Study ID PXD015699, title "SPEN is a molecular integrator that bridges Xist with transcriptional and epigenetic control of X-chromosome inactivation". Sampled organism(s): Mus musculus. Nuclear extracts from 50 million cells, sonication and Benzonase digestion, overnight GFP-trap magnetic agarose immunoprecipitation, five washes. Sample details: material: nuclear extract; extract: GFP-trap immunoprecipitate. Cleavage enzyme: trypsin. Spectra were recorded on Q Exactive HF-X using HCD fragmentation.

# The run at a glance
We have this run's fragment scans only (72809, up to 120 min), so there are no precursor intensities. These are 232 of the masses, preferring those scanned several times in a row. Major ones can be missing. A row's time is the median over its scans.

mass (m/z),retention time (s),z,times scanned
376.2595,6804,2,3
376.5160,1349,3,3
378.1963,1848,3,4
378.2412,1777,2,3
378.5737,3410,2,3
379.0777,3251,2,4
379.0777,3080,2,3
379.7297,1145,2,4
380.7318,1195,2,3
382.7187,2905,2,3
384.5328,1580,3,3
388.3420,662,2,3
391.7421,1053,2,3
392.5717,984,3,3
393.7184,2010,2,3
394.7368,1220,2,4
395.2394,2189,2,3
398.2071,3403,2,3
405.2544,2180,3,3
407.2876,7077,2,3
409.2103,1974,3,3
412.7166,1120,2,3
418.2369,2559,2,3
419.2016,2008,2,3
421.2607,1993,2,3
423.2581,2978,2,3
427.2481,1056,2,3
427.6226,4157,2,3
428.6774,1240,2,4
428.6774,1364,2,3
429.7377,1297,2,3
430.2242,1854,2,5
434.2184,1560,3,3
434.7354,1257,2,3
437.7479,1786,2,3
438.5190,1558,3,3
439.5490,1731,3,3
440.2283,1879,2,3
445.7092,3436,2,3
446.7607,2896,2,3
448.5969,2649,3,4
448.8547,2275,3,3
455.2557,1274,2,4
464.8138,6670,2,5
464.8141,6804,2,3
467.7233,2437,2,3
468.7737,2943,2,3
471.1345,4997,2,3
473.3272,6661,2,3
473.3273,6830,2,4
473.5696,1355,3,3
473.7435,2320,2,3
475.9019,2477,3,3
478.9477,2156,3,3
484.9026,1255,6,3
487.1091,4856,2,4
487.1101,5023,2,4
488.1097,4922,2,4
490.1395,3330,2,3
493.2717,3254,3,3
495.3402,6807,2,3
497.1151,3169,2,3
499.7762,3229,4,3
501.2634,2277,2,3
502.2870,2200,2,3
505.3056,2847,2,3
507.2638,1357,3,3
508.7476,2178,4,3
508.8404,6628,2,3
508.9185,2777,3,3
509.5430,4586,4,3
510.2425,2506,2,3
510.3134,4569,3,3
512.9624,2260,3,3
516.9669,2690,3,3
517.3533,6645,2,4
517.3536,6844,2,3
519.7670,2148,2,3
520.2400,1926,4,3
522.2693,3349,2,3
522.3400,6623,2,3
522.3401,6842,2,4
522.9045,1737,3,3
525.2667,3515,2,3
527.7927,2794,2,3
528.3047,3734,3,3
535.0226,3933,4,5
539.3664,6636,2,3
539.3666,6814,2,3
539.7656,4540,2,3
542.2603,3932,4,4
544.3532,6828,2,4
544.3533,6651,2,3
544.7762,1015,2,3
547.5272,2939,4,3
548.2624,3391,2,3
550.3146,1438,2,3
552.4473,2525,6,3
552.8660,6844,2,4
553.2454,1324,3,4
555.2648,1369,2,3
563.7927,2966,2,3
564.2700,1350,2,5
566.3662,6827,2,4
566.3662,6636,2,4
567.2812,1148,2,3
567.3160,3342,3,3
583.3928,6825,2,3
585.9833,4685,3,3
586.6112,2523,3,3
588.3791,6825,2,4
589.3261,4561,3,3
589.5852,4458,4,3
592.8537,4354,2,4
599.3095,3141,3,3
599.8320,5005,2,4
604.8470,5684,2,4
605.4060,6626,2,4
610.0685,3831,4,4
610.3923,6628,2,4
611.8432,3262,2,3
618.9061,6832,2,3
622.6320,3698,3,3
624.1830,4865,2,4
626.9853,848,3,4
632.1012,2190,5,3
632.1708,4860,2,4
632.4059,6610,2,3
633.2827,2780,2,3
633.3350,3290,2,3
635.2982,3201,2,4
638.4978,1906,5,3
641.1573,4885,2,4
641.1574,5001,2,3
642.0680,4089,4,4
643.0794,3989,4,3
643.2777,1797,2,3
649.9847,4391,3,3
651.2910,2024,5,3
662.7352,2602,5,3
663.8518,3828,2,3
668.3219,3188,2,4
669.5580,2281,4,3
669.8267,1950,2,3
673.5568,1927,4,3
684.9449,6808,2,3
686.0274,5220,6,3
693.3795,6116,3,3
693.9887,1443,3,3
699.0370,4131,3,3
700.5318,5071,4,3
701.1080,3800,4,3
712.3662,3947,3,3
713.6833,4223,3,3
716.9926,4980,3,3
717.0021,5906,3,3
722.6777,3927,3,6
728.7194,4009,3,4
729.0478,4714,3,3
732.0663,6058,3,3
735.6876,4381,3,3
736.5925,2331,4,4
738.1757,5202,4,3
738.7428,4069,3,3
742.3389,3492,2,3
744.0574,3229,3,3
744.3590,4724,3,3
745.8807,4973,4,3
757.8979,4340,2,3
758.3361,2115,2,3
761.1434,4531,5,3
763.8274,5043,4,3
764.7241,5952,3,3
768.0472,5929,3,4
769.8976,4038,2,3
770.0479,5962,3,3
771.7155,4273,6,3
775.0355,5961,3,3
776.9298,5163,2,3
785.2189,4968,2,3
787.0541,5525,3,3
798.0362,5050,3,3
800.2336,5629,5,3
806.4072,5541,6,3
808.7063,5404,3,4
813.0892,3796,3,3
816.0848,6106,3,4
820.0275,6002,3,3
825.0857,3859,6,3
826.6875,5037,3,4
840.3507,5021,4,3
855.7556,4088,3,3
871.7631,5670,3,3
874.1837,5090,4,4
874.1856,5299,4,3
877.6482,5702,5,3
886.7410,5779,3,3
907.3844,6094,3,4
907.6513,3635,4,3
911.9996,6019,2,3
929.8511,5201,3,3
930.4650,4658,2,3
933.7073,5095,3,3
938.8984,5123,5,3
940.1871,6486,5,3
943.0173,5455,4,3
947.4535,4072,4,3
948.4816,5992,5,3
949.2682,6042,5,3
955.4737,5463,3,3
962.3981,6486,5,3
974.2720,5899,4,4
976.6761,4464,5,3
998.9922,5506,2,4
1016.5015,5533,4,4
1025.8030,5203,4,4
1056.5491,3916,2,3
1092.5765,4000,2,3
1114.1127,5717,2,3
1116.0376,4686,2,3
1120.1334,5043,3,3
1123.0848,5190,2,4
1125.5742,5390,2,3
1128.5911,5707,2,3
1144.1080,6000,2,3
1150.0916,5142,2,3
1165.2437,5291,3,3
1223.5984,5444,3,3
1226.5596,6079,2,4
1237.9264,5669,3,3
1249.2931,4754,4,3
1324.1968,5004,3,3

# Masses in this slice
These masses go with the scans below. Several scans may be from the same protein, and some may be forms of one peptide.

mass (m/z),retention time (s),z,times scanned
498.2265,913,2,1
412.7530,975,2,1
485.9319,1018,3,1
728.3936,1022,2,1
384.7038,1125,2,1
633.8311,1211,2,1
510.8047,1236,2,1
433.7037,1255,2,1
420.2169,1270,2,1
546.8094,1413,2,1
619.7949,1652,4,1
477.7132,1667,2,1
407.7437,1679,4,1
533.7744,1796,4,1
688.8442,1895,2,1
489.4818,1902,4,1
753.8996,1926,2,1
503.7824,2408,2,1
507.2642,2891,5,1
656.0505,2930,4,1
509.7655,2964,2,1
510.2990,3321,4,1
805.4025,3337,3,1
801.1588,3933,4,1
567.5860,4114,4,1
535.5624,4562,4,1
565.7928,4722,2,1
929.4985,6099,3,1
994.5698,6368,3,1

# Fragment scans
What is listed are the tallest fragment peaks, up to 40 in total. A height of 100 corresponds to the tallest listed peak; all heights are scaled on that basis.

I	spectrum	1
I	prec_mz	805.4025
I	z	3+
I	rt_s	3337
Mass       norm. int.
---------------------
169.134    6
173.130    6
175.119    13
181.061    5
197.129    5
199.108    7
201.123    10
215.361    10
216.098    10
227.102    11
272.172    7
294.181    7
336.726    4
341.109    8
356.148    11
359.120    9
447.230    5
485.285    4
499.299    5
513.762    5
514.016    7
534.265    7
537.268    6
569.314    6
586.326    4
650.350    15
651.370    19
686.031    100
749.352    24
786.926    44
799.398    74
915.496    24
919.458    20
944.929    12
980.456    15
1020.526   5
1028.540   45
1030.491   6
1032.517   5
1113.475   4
Peptide matches: {"EGGDPEEKGVDRLLGLGSASGSAGR": 0.90}
Protein: Multiple myeloma tumor-associated protein 2 homolog (Mmtag2, Q99LX5)
Assigned peaks: 175.119 is y1, 199.108 is internal PE-CO, 216.098 is a3, 227.102 is internal PE, 341.109 is b4-H2O, 359.120 is b4, 447.230 is y5, 534.265 is y6, 651.370 is y14²⁺, 749.352 is y9, 786.926 is y17²⁺, 799.398 is precursor-H2O³⁺, 915.496 is y19²⁺, 919.458 is y11, 1028.540 is y21²⁺, 1113.475 is b11

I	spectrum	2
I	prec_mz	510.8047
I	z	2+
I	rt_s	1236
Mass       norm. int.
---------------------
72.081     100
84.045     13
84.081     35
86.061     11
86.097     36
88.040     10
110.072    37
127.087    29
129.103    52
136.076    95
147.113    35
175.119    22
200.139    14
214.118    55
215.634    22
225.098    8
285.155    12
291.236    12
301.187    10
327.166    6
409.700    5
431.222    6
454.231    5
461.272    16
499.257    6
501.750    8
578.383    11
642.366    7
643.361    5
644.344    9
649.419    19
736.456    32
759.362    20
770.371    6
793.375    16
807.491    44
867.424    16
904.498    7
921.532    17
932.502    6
Peptide matches: {"VNASASSLK[Label:13C(6)15N(2)]K[Label:13C(6)15N(2)]": 0.99}
Protein: Fascin (Fscn1, Q61553)
Assigned peaks: 72.081 is V immonium, 86.097 is L/I immonium, 214.118 is b2, 285.155 is b3, 291.236 is y2, 461.272 is y9²⁺, 578.383 is y5, 649.419 is y6, 736.456 is y7, 807.491 is y8, 904.498 is y9-NH3, 921.532 is y9

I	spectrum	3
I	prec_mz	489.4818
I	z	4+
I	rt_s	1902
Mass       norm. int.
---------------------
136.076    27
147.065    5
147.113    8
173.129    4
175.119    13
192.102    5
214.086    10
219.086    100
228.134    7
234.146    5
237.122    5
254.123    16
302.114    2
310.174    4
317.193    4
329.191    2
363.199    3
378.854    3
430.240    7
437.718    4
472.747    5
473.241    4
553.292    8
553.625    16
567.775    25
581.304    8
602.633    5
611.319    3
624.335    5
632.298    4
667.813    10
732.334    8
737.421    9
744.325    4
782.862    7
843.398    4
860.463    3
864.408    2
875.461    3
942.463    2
Peptide matches: {"VQYTEAEPYHNYRER": 0.99}
Protein: Zinc finger CCCH domain-containing protein 18 (Zc3h18, Q0P678)
Assigned peaks: 136.076 is Y immonium, 175.119 is y1, 228.134 is b2, 363.199 is a3, 378.854 is y8³⁺, 437.718 is y6²⁺, 567.775 is y8²⁺, 632.298 is y9²⁺, 667.813 is y10²⁺, 732.334 is y11²⁺, 782.862 is y12²⁺

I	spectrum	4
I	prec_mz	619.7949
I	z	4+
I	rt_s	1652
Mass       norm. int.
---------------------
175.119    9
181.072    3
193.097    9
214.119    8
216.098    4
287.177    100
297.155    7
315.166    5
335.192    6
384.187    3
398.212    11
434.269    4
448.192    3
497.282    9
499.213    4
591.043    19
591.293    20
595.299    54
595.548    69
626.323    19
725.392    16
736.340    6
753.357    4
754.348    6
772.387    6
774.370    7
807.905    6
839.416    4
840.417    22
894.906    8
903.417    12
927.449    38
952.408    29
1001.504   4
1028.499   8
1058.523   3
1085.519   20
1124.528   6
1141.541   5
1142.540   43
Peptide matches: no peptide assigned

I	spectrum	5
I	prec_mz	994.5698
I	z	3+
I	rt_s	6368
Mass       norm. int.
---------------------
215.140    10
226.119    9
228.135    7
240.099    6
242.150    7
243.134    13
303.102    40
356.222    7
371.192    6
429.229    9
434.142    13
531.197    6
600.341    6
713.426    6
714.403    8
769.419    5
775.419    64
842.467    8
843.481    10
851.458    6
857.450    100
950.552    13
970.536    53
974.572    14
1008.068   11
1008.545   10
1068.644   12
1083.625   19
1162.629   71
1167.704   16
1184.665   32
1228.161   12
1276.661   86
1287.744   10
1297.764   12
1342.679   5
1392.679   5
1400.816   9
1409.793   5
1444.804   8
Peptide matches: {"TKEQILELLVLEQFLTILPQEIQSR": 0.99}
Protein: Zinc finger protein 263 (Znf263, Q8CF60)
Assigned peaks: 215.140 is internal LT, 226.119 is internal PQ, 242.150 is internal QI, 243.134 is internal LE, 356.222 is internal ILE, 371.192 is internal EQI, 429.229 is y7²⁺, 600.341 is b5, 713.426 is b6, 714.403 is y12-NH3²⁺, 842.467 is b7, 851.458 is y14²⁺, 857.450 is y7, 970.536 is y8, 1068.644 is b9, 1083.625 is y9, 1167.704 is b10, 1184.665 is y10, 1287.744 is b22-H2O²⁺, 1297.764 is y11, 1444.804 is y12

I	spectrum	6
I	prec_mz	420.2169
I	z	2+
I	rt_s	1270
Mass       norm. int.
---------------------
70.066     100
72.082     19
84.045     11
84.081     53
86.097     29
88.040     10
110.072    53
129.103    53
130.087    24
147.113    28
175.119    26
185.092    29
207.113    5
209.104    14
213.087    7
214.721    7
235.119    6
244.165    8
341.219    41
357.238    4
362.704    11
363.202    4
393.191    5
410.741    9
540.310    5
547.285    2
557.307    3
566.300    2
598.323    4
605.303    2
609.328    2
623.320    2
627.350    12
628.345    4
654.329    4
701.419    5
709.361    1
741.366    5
Peptide matches: {"DPSAQPPK": 0.99}
Protein: Zinc finger CCCH domain-containing protein 18 (Zc3h18, Q0P678)
Assigned peaks: 70.066 is P immonium, 84.045 is Q-NH3 immonium, 84.081 is K-NH3 immonium, 88.040 is a1, 129.103 is y1-H2O, 130.087 is y1-NH3, 147.113 is y1, 185.092 is a2, 213.087 is b2, 244.165 is y2, 341.219 is y3, 362.704 is y7²⁺, 540.310 is y5, 609.328 is y6-H2O, 627.350 is y6

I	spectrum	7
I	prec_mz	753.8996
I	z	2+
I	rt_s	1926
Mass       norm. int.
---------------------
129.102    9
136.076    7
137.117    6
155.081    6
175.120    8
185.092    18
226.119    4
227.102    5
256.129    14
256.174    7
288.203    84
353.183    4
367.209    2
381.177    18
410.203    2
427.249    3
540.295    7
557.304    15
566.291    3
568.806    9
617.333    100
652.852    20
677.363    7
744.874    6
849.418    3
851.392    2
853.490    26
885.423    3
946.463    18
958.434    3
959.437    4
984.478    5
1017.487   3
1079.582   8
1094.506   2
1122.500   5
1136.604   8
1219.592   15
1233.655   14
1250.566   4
Peptide matches: {"TTAPGPEPAKPGDLR": 0.99}
Protein: Zinc finger CCCH domain-containing protein 18 (Zc3h18, Q0P678)
Assigned peaks: 155.081 is internal PG, 175.120 is y1, 185.092 is b2-H2O, 226.119 is internal APG, 227.102 is internal PE, 256.129 is b3-H2O, 288.203 is y2, 353.183 is b4-H2O, 381.177 is internal PGPE, 410.203 is b5-H2O, 427.249 is y8²⁺, 540.295 is y10²⁺, 557.304 is y5, 566.291 is internal PAKPGD, 568.806 is y11²⁺, 617.333 is y12²⁺, 652.852 is y13²⁺, 853.490 is y8, 1079.582 is y10, 1136.604 is y11, 1219.592 is b13, 1233.655 is y12

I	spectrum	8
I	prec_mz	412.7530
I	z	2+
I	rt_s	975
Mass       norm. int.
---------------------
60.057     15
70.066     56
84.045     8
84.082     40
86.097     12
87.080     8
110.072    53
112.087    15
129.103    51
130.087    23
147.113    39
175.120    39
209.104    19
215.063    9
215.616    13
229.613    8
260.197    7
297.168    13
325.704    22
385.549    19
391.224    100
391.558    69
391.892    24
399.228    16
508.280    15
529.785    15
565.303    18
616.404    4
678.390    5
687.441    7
Peptide matches: {"HAKEVLK": 0.98}
Protein: Zinc finger CCCH domain-containing protein 18 (Zc3h18, Q0P678)
Assigned peaks: 84.045 is E-H2O immonium, 84.082 is K-NH3 immonium, 86.097 is L/I immonium, 110.072 is H immonium, 129.103 is y1-H2O, 130.087 is y1-NH3, 147.113 is y1, 209.104 is b2, 260.197 is y2, 565.303 is b5, 616.404 is y5, 678.390 is b6, 687.441 is y6

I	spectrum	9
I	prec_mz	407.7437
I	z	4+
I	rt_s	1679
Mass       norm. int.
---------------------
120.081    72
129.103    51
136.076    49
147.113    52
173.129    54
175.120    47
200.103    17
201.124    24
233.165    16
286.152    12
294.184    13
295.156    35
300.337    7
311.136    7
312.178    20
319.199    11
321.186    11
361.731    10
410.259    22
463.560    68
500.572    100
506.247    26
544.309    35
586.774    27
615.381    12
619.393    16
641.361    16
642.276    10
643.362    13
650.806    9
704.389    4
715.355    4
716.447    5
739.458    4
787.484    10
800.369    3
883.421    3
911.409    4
Peptide matches: {"SIKKPAPPPAPPQATK": 0.90}
Protein: Zinc finger CCCH domain-containing protein 18 (Zc3h18, Q0P678)
Assigned peaks: 129.103 is y1-H2O, 147.113 is y1, 173.129 is a2, 201.124 is b2, 312.178 is y6-H2O²⁺, 319.199 is y3, 321.186 is y6²⁺, 361.731 is b7²⁺, 410.259 is b8²⁺, 544.309 is y5, 641.361 is y6

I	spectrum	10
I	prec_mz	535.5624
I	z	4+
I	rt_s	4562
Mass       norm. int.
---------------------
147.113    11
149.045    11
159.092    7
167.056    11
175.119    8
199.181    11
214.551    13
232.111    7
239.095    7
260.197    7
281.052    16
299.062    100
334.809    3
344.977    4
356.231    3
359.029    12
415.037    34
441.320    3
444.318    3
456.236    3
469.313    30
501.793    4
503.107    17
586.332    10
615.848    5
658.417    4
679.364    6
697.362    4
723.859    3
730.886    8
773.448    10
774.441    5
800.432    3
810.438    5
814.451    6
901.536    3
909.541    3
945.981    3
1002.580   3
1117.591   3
Peptide matches: {"KGLIGPLTELDTKDVDALLK": 0.99}
Protein: Transcriptional adapter 3 (Tada3, Q8R0L9)
Assigned peaks: 147.113 is y1, 260.197 is y2, 441.320 is a5, 444.318 is y4, 469.313 is b5, 501.793 is y9²⁺, 615.848 is y11²⁺, 658.417 is y6, 730.886 is y13²⁺, 773.448 is y7, 901.536 is y8, 909.541 is b9, 1002.580 is y9, 1117.591 is y10

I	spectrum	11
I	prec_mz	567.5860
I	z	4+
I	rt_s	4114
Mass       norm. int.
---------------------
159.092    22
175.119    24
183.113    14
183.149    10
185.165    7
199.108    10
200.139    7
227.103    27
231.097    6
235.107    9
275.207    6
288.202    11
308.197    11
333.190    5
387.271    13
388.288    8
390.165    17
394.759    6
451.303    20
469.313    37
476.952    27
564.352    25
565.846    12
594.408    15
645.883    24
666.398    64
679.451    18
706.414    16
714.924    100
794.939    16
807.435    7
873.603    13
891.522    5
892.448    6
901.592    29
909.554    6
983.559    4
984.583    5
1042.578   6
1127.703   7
Against scan 10, the neutral mass is about 128.09 Da heavier. The peaks in common include scan 10's b5 and b9. Shifted by that mass, divided by the ion's charge: scan 10's y1 to 275.207 (y2 here), y2 to 388.288 (y3 here), y9²⁺ to 565.846 (y10²⁺ here), y13²⁺ to 794.939 (y14²⁺ here).
Peptide matches: {"KGLIGPLTELDTKDVDALLKK": 0.90}
Protein: Transcriptional adapter 3 (Tada3, Q8R0L9)
Assigned peaks: 275.207 is y2, 388.288 is y3, 451.303 is b5-H2O, 469.313 is b5, 565.846 is y10²⁺, 679.451 is b7, 794.939 is y14²⁺, 891.522 is b9-H2O, 909.554 is b9

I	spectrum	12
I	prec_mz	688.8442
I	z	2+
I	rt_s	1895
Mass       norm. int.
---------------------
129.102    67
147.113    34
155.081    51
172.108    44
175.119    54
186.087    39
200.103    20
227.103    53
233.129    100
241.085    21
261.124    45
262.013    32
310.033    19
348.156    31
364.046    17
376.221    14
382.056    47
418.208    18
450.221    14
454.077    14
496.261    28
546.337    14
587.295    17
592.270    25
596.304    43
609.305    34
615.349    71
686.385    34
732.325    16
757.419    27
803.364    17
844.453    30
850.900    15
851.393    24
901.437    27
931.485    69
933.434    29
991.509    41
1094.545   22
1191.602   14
Peptide matches: {"ANPYSSAAPAATAGK": 0.99}
Protein: MORC family CW-type zinc finger protein 4 (Morc4, Q8BMD7)
Assigned peaks: 129.102 is y1-H2O, 147.113 is y1, 186.087 is b2, 348.156 is internal PYS, 376.221 is y4, 587.295 is y13-H2O²⁺, 596.304 is y13²⁺, 615.349 is y7, 686.385 is y8, 757.419 is y9, 844.453 is y10, 931.485 is y11, 1094.545 is y12, 1191.602 is y13

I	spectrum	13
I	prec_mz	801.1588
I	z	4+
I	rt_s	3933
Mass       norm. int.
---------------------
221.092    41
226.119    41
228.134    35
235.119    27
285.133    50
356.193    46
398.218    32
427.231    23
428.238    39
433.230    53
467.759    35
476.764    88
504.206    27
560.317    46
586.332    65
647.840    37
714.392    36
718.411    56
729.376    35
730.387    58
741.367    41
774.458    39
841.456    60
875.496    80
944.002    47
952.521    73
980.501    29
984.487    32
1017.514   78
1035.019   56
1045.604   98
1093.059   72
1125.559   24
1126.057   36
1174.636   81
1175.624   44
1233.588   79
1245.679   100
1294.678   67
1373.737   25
Peptide matches: {"FHLQNTLYPQYDPVYRVDPHGGGLLSSK": 0.90}
Protein: Nipped-B-like protein (Nipbl, Q6KCD5)
Assigned peaks: 228.134 is internal GGL, 285.133 is b2, 356.193 is internal LQN, 398.218 is b3, 428.238 is y9²⁺, 467.759 is y10-H2O²⁺, 476.764 is y10²⁺, 504.206 is internal PQYD, 718.411 is y8, 730.387 is internal PVYRVD, 741.367 is b6, 841.456 is y16²⁺, 952.521 is y10, 980.501 is y18²⁺, 1017.514 is b8, 1093.059 is y20²⁺, 1125.559 is b18²⁺, 1126.057 is b18²⁺+i

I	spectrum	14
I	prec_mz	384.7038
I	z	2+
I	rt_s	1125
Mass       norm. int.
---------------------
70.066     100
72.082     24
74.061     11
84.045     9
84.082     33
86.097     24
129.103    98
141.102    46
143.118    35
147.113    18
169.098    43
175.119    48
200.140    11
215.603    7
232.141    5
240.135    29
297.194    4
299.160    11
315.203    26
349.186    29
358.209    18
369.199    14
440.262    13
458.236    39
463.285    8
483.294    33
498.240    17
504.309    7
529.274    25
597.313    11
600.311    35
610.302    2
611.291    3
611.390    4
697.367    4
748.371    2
Peptide matches: {"APAAPADR": 0.98}
Protein: Zinc finger CCCH domain-containing protein 18 (Zc3h18, Q0P678)
Assigned peaks: 70.066 is P immonium, 141.102 is a2, 169.098 is b2, 175.119 is y1, 240.135 is b3, 349.186 is y7²⁺, 458.236 is y4, 529.274 is y5, 600.311 is y6, 697.367 is y7

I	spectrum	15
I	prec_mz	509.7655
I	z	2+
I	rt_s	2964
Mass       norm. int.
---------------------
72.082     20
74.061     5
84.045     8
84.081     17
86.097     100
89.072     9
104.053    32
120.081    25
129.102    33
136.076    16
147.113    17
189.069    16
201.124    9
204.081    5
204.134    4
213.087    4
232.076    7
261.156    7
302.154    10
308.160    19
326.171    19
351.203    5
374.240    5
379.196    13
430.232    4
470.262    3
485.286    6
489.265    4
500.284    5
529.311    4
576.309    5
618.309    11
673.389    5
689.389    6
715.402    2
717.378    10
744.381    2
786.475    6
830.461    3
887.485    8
Peptide matches: {"MGLVEDLNK": 0.99}
Protein: Nipped-B-like protein (Nipbl, Q6KCD5)
Assigned peaks: 72.082 is V immonium, 84.045 is E-H2O immonium, 84.081 is K-NH3 immonium, 86.097 is L/I immonium, 104.053 is M immonium, 129.102 is y1-H2O, 147.113 is y1, 189.069 is b2, 261.156 is y2, 302.154 is b3, 374.240 is y3, 489.265 is y4, 618.309 is y5, 717.378 is y6, 830.461 is y7, 887.485 is y8

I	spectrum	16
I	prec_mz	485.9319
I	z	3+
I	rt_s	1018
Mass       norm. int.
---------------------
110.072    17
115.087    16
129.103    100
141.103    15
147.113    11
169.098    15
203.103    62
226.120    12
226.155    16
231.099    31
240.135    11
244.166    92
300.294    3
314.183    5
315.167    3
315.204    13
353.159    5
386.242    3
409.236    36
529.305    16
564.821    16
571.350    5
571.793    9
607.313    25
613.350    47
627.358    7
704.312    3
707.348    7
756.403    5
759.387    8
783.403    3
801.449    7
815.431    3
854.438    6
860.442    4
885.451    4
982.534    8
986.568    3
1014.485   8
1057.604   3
Peptide matches: {"TEPAAGKETGAAKPK": 0.99}
Protein: CLK4-associating serine/arginine rich protein (Clasrp, Q8CFC7)
Assigned peaks: 129.103 is y1-H2O, 141.103 is internal PA-CO, 147.113 is y1, 169.098 is internal PA, 203.103 is a2, 226.155 is y2-H2O, 231.099 is b2, 240.135 is internal PAA, 244.166 is y2, 315.167 is internal GKE, 409.236 is y13³⁺, 529.305 is y11²⁺, 564.821 is y12²⁺, 613.350 is y13²⁺, 801.449 is y8, 986.568 is y10, 1057.604 is y11

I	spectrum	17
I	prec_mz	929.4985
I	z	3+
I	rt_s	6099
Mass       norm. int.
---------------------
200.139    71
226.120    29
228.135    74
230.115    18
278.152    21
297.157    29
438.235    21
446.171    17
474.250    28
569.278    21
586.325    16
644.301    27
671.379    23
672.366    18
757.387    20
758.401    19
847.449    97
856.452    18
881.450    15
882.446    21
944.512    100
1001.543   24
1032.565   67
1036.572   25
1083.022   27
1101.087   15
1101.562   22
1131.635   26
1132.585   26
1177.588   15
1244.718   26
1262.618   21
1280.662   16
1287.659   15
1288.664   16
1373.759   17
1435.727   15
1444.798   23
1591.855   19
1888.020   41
Peptide matches: {"QVINMEALPQAFAELVGKPLYPMAR": 0.99}
Protein: Tyrosine-protein phosphatase non-receptor type 13 (Ptpn13, Q64512)
Assigned peaks: 200.139 is a2, 226.120 is internal PQ, 228.135 is b2, 297.157 is internal PQA, 438.235 is b4-NH3, 446.171 is internal NMEA, 474.250 is y4, 569.278 is b5-NH3, 644.301 is internal PQAFAE, 847.449 is y7, 881.450 is b8-H2O, 882.446 is b8-NH3, 944.512 is y17²⁺, 1032.565 is y9, 1036.572 is y19²⁺, 1101.087 is y20²⁺, 1131.635 is y10, 1244.718 is y11, 1373.759 is y12, 1444.798 is y13, 1591.855 is y14, 1888.020 is y17

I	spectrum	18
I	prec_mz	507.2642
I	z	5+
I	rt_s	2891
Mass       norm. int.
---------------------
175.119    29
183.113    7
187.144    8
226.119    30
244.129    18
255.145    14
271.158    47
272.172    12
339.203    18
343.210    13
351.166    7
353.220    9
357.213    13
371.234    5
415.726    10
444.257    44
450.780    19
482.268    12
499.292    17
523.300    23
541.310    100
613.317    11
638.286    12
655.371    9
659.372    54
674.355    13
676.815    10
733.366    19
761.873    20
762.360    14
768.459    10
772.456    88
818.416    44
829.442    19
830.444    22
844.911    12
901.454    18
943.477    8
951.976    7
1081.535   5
Peptide matches: {"LGLSVFTHHRVDSEGPSTAPTAPR": 0.90}
Protein: Multiple myeloma tumor-associated protein 2 homolog (Mmtag2, Q99LX5)
Assigned peaks: 175.119 is y1, 255.145 is y2-NH3, 271.158 is y5²⁺, 272.172 is y2, 343.210 is y3, 353.220 is b4-H2O, 357.213 is internal GLSV, 444.257 is y4, 523.300 is y5-H2O, 541.310 is y5, 818.416 is b15²⁺, 901.454 is b17-H2O²⁺, 951.976 is b18-H2O²⁺, 1081.535 is y20²⁺

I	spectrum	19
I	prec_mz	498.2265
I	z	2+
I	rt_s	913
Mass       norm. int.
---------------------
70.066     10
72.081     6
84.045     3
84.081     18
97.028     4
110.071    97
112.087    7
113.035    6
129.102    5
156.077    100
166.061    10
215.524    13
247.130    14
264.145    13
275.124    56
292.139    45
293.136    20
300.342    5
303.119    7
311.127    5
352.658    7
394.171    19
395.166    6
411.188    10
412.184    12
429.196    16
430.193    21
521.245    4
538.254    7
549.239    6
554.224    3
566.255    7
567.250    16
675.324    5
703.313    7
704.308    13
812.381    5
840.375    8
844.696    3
Peptide matches: not identified

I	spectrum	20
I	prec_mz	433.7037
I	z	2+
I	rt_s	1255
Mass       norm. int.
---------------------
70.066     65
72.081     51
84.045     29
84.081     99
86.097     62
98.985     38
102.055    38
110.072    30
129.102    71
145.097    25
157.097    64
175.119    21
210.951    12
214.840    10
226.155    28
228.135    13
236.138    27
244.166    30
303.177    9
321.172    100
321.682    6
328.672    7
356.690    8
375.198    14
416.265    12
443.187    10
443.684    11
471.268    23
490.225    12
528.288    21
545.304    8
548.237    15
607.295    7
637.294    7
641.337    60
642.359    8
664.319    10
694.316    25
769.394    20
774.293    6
Peptide matches: {"ATGFDGGNK": 0.90}
Assigned peaks: 84.081 is K-NH3 immonium, 129.102 is y1-H2O, 145.097 is a2, 375.198 is y4, 490.225 is y5, 637.294 is y6, 694.316 is y7

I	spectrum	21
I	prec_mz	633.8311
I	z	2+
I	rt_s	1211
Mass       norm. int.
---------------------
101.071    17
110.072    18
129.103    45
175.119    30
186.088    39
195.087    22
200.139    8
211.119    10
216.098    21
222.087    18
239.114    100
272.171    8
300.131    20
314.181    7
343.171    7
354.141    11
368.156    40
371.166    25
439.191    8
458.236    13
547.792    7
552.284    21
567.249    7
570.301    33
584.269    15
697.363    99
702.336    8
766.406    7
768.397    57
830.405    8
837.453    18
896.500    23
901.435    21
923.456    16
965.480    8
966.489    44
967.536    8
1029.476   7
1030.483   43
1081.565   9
Relative to scan 14, the neutral mass is about 498.25 Da heavier. The peaks in common include that scan's y1, y4 and y7.
Peptide matches: {"GQNAKAPAAPADR": 0.99}
Protein: Zinc finger CCCH domain-containing protein 18 (Zc3h18, Q0P678)
Assigned peaks: 101.071 is Q immonium, 175.119 is y1, 186.088 is b2, 200.139 is internal AK, 300.131 is b3, 314.181 is internal NAK, 343.171 is y3-H2O, 354.141 is b4-NH3, 371.166 is b4, 458.236 is y4, 552.284 is b6-H2O, 570.301 is b6, 697.363 is y7, 768.397 is y8, 896.500 is y9, 967.536 is y10, 1081.565 is y11

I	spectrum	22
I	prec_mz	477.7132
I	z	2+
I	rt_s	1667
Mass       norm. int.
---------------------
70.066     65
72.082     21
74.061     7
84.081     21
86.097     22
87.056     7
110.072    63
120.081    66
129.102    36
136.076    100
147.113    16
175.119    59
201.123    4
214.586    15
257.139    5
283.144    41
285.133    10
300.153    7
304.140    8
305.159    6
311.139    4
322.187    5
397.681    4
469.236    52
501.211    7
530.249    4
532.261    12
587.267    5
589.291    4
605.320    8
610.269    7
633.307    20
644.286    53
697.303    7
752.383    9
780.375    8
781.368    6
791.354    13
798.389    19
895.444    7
Peptide matches: {"YFGGTEDR[Label:13C(6)15N(4)]": 0.85, "another sequence or form": 0.15}
Protein: Fascin (Fscn1, Q61553)
Assigned peaks: 74.061 is T immonium, 120.081 is F immonium, 136.076 is Y immonium, 283.144 is a2, 285.133 is y5-H2O²⁺, 300.153 is y2, 311.139 is b2, 530.249 is y4, 587.267 is y5, 644.286 is y6, 791.354 is y7

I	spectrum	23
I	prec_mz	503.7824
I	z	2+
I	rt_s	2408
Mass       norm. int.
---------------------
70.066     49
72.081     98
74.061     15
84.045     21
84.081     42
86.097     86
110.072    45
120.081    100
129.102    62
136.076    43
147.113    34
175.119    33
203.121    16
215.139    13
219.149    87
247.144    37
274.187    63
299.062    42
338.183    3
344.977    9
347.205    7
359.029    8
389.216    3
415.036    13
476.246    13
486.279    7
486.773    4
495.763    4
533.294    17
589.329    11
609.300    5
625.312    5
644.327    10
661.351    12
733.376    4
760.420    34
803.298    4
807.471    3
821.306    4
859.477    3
Peptide matches: {"FVVQGTEVK": 0.99}
Protein: Protein BEX4 (Bex4, Q9CWT2)
Assigned peaks: 72.081 is V immonium, 74.061 is T immonium, 84.045 is E-H2O immonium, 84.081 is K-NH3 immonium, 120.081 is F immonium, 129.102 is y1-H2O, 147.113 is y1, 219.149 is a2, 247.144 is b2, 533.294 is y5, 644.327 is y6-NH3, 661.351 is y6, 760.420 is y7

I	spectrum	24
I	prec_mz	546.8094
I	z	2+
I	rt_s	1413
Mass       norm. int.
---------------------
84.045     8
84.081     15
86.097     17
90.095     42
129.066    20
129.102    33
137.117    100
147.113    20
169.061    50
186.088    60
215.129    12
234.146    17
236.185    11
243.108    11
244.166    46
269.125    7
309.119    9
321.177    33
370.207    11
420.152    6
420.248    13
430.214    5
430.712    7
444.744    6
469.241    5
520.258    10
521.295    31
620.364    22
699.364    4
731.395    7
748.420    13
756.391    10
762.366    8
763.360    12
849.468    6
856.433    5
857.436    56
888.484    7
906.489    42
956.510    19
Peptide matches: {"K[Label:13C(6)15N(2)]VTGTLDANR[Label:13C(6)15N(4)]": 0.99}
Protein: Fascin (Fscn1, Q61553)
Assigned peaks: 86.097 is L/I immonium, 236.185 is b2, 370.207 is y3, 699.364 is y6, 756.391 is y7, 857.436 is y8, 956.510 is y9

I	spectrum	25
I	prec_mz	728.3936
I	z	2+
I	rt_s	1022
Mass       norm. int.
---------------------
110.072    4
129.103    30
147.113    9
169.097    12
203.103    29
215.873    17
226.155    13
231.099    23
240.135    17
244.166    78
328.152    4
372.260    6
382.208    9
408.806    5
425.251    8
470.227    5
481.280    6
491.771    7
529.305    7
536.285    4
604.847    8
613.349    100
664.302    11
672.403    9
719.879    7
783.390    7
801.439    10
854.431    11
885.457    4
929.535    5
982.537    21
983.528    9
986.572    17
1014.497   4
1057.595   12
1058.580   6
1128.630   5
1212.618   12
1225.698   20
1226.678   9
The same neutral mass as scan 16, at another charge and at about the same time. Shared peaks include scan 16's b2, y1, y2, y8, y10, y11, y11²⁺ and y13²⁺.
Peptide matches: {"TEPAAGKETGAAKPK": 0.99}
Protein: CLK4-associating serine/arginine rich protein (Clasrp, Q8CFC7)
Assigned peaks: 129.103 is y1-H2O, 147.113 is y1, 169.097 is internal PA, 203.103 is a2, 226.155 is y2-H2O, 231.099 is b2, 240.135 is internal PAA, 244.166 is y2, 328.152 is b3, 372.260 is y3, 425.251 is internal PAAGK, 470.227 is b5, 529.305 is y11²⁺, 604.847 is y13-NH3²⁺, 613.349 is y13²⁺, 672.403 is y7, 719.879 is precursor-NH3²⁺, 801.439 is y8, 929.535 is y9, 986.572 is y10, 1057.595 is y11, 1128.630 is y12, 1212.618 is b13, 1225.698 is y13

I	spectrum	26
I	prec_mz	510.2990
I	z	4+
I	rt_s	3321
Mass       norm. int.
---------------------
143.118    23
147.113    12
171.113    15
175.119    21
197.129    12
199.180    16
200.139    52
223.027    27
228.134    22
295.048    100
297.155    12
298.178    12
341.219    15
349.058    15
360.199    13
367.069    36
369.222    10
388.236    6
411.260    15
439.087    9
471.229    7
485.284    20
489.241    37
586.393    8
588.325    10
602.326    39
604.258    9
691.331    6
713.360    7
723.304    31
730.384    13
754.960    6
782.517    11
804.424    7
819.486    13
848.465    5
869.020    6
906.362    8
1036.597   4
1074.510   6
Peptide matches: {"MGLVEDLNKGAKPVVVLQK": 0.90}
Protein: Nipped-B-like protein (Nipbl, Q6KCD5)
Assigned peaks: 147.113 is y1, 586.393 is y5, 754.960 is y14²⁺, 782.517 is y7, 819.486 is y15²⁺, 869.020 is y16²⁺
Further peaks fit a co-eluting peptide: NILLTNEQLENAR [z=3] - 175.119 is y1, 228.134 is b2, 341.219 is b3, 360.199 is y3, 489.241 is y4, 602.326 is y5, 730.384 is y6

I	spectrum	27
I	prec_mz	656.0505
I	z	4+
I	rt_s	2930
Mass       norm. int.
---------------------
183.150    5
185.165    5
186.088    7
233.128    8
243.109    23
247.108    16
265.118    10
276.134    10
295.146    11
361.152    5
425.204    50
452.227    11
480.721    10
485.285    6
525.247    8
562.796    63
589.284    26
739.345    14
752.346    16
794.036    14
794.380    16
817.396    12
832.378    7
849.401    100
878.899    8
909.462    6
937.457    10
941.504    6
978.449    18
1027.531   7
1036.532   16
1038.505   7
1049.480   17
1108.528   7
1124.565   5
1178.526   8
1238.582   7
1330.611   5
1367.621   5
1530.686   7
Peptide matches: {"GGQYENFRVQYTEAEPYHNYR": 0.90}
Protein: Zinc finger CCCH domain-containing protein 18 (Zc3h18, Q0P678)
Assigned peaks: 186.088 is internal GQ, 243.109 is b3, 247.108 is internal YT-H2O, 265.118 is internal YT, 295.146 is y4²⁺, 425.204 is y6²⁺, 452.227 is y3, 480.721 is y7-H2O²⁺, 525.247 is y8²⁺, 589.284 is y4, 739.345 is y17³⁺, 752.346 is y5, 832.378 is y6-NH3, 849.401 is y6, 978.449 is y7, 1049.480 is y8, 1178.526 is y9

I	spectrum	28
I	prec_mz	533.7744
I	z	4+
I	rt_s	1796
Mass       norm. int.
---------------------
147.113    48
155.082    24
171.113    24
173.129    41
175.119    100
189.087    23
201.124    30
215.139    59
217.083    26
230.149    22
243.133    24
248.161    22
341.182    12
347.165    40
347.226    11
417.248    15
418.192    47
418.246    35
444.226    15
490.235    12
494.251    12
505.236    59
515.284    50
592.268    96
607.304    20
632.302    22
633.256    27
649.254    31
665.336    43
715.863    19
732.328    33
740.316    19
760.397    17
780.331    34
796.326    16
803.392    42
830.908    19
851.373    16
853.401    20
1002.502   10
Peptide matches: {"LETKTETPTEELKQNENK": 0.90}
Protein: Nipped-B-like protein (Nipbl, Q6KCD5)
Assigned peaks: 147.113 is y1, 215.139 is a2, 243.133 is b2, 632.302 is y5, 665.336 is y11²⁺, 715.863 is y12²⁺, 760.397 is y6, 830.908 is y14²⁺

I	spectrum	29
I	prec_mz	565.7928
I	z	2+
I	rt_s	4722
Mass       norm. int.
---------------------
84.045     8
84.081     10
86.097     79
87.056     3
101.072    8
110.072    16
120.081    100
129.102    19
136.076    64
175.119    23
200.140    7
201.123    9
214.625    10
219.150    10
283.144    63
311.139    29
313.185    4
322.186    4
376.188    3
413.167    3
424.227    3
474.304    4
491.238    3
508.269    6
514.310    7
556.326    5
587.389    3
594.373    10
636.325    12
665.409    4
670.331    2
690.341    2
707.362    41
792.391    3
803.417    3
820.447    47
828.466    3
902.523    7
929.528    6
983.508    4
Peptide matches: {"FYIAQWFR": 0.99}
Protein: Nipped-B-like protein (Nipbl, Q6KCD5)
Assigned peaks: 84.045 is Q-NH3 immonium, 86.097 is L/I immonium, 101.072 is Q immonium, 120.081 is F immonium, 136.076 is Y immonium, 175.119 is y1, 283.144 is a2, 311.139 is b2, 313.185 is internal IAQ, 322.186 is y2, 424.227 is b3, 491.238 is y3-NH3, 508.269 is y3, 636.325 is y4, 690.341 is y5-NH3, 707.362 is y5, 803.417 is y6-NH3, 820.447 is y6, 983.508 is y7

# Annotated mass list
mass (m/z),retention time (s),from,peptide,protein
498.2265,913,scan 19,unassigned,-
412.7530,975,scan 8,HAKEVLK,Zc3h18
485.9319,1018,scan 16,TEPAAGKETGAAKPK,Clasrp
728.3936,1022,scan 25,TEPAAGKETGAAKPK,Clasrp
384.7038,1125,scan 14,APAAPADR,Zc3h18
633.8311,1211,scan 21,GQNAKAPAAPADR,Zc3h18
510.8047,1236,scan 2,VNASASSLK[Label:13C(6)15N(2)]K[Label:13C(6)15N(2)],Fscn1
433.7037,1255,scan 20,ATGFDGGNK,-
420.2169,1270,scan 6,DPSAQPPK,Zc3h18
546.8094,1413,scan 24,K[Label:13C(6)15N(2)]VTGTLDANR[Label:13C(6)15N(4)],Fscn1
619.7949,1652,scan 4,unassigned,-
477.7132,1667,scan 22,YFGGTEDR[Label:13C(6)15N(4)],Fscn1
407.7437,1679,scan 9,SIKKPAPPPAPPQATK,Zc3h18
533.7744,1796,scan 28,LETKTETPTEELKQNENK,Nipbl
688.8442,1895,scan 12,ANPYSSAAPAATAGK,Morc4
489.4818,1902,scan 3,VQYTEAEPYHNYRER,Zc3h18
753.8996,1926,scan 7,TTAPGPEPAKPGDLR,Zc3h18
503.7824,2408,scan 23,FVVQGTEVK,Bex4
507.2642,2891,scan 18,LGLSVFTHHRVDSEGPSTAPTAPR,Mmtag2
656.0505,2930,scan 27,GGQYENFRVQYTEAEPYHNYR,Zc3h18
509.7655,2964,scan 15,MGLVEDLNK,Nipbl
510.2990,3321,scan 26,MGLVEDLNKGAKPVVVLQK,Nipbl
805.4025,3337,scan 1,EGGDPEEKGVDRLLGLGSASGSAGR,Mmtag2
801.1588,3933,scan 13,FHLQNTLYPQYDPVYRVDPHGGGLLSSK,Nipbl
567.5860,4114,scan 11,KGLIGPLTELDTKDVDALLKK,Tada3
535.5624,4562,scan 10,KGLIGPLTELDTKDVDALLK,Tada3
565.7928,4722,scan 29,FYIAQWFR,Nipbl
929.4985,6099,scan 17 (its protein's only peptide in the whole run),QVINMEALPQAFAELVGKPLYPMAR,Ptpn13 (rests on one peptide)
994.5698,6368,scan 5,TKEQILELLVLEQFLTILPQEIQSR,Znf263

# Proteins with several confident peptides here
- Scans 1 and 18: 2 peptides of Multiple myeloma tumor-associated protein 2 homolog (Mmtag2, Q99LX5). These scans cover residues 106-130 and 143-166 of its 260 residues.
- Scans 2, 22 and 24: 3 peptides of Fascin (Fscn1, Q61553). These scans cover residues 33-42, 111-118 and 399-408 of its 493 residues.
- Scans 3, 6, 7, 8, 9, 14, 21 and 27: 8 peptides of Zinc finger CCCH domain-containing protein 18 (Zc3h18, Q0P678). These scans cover residues 303-309, 378-400, 632-662, 769-776 and 871-883 of its 948 residues.
- Scans 10 and 11: 2 peptides of Transcriptional adapter 3 (Tada3, Q8R0L9). These scans cover residues 223-243 of its 432 residues.
- Scans 13, 15, 26, 28 and 29: 5 peptides of Nipped-B-like protein (Nipbl, Q6KCD5). These scans cover residues 640-657, 983-1001, 1336-1363 and 1669-1676 of its 2798 residues.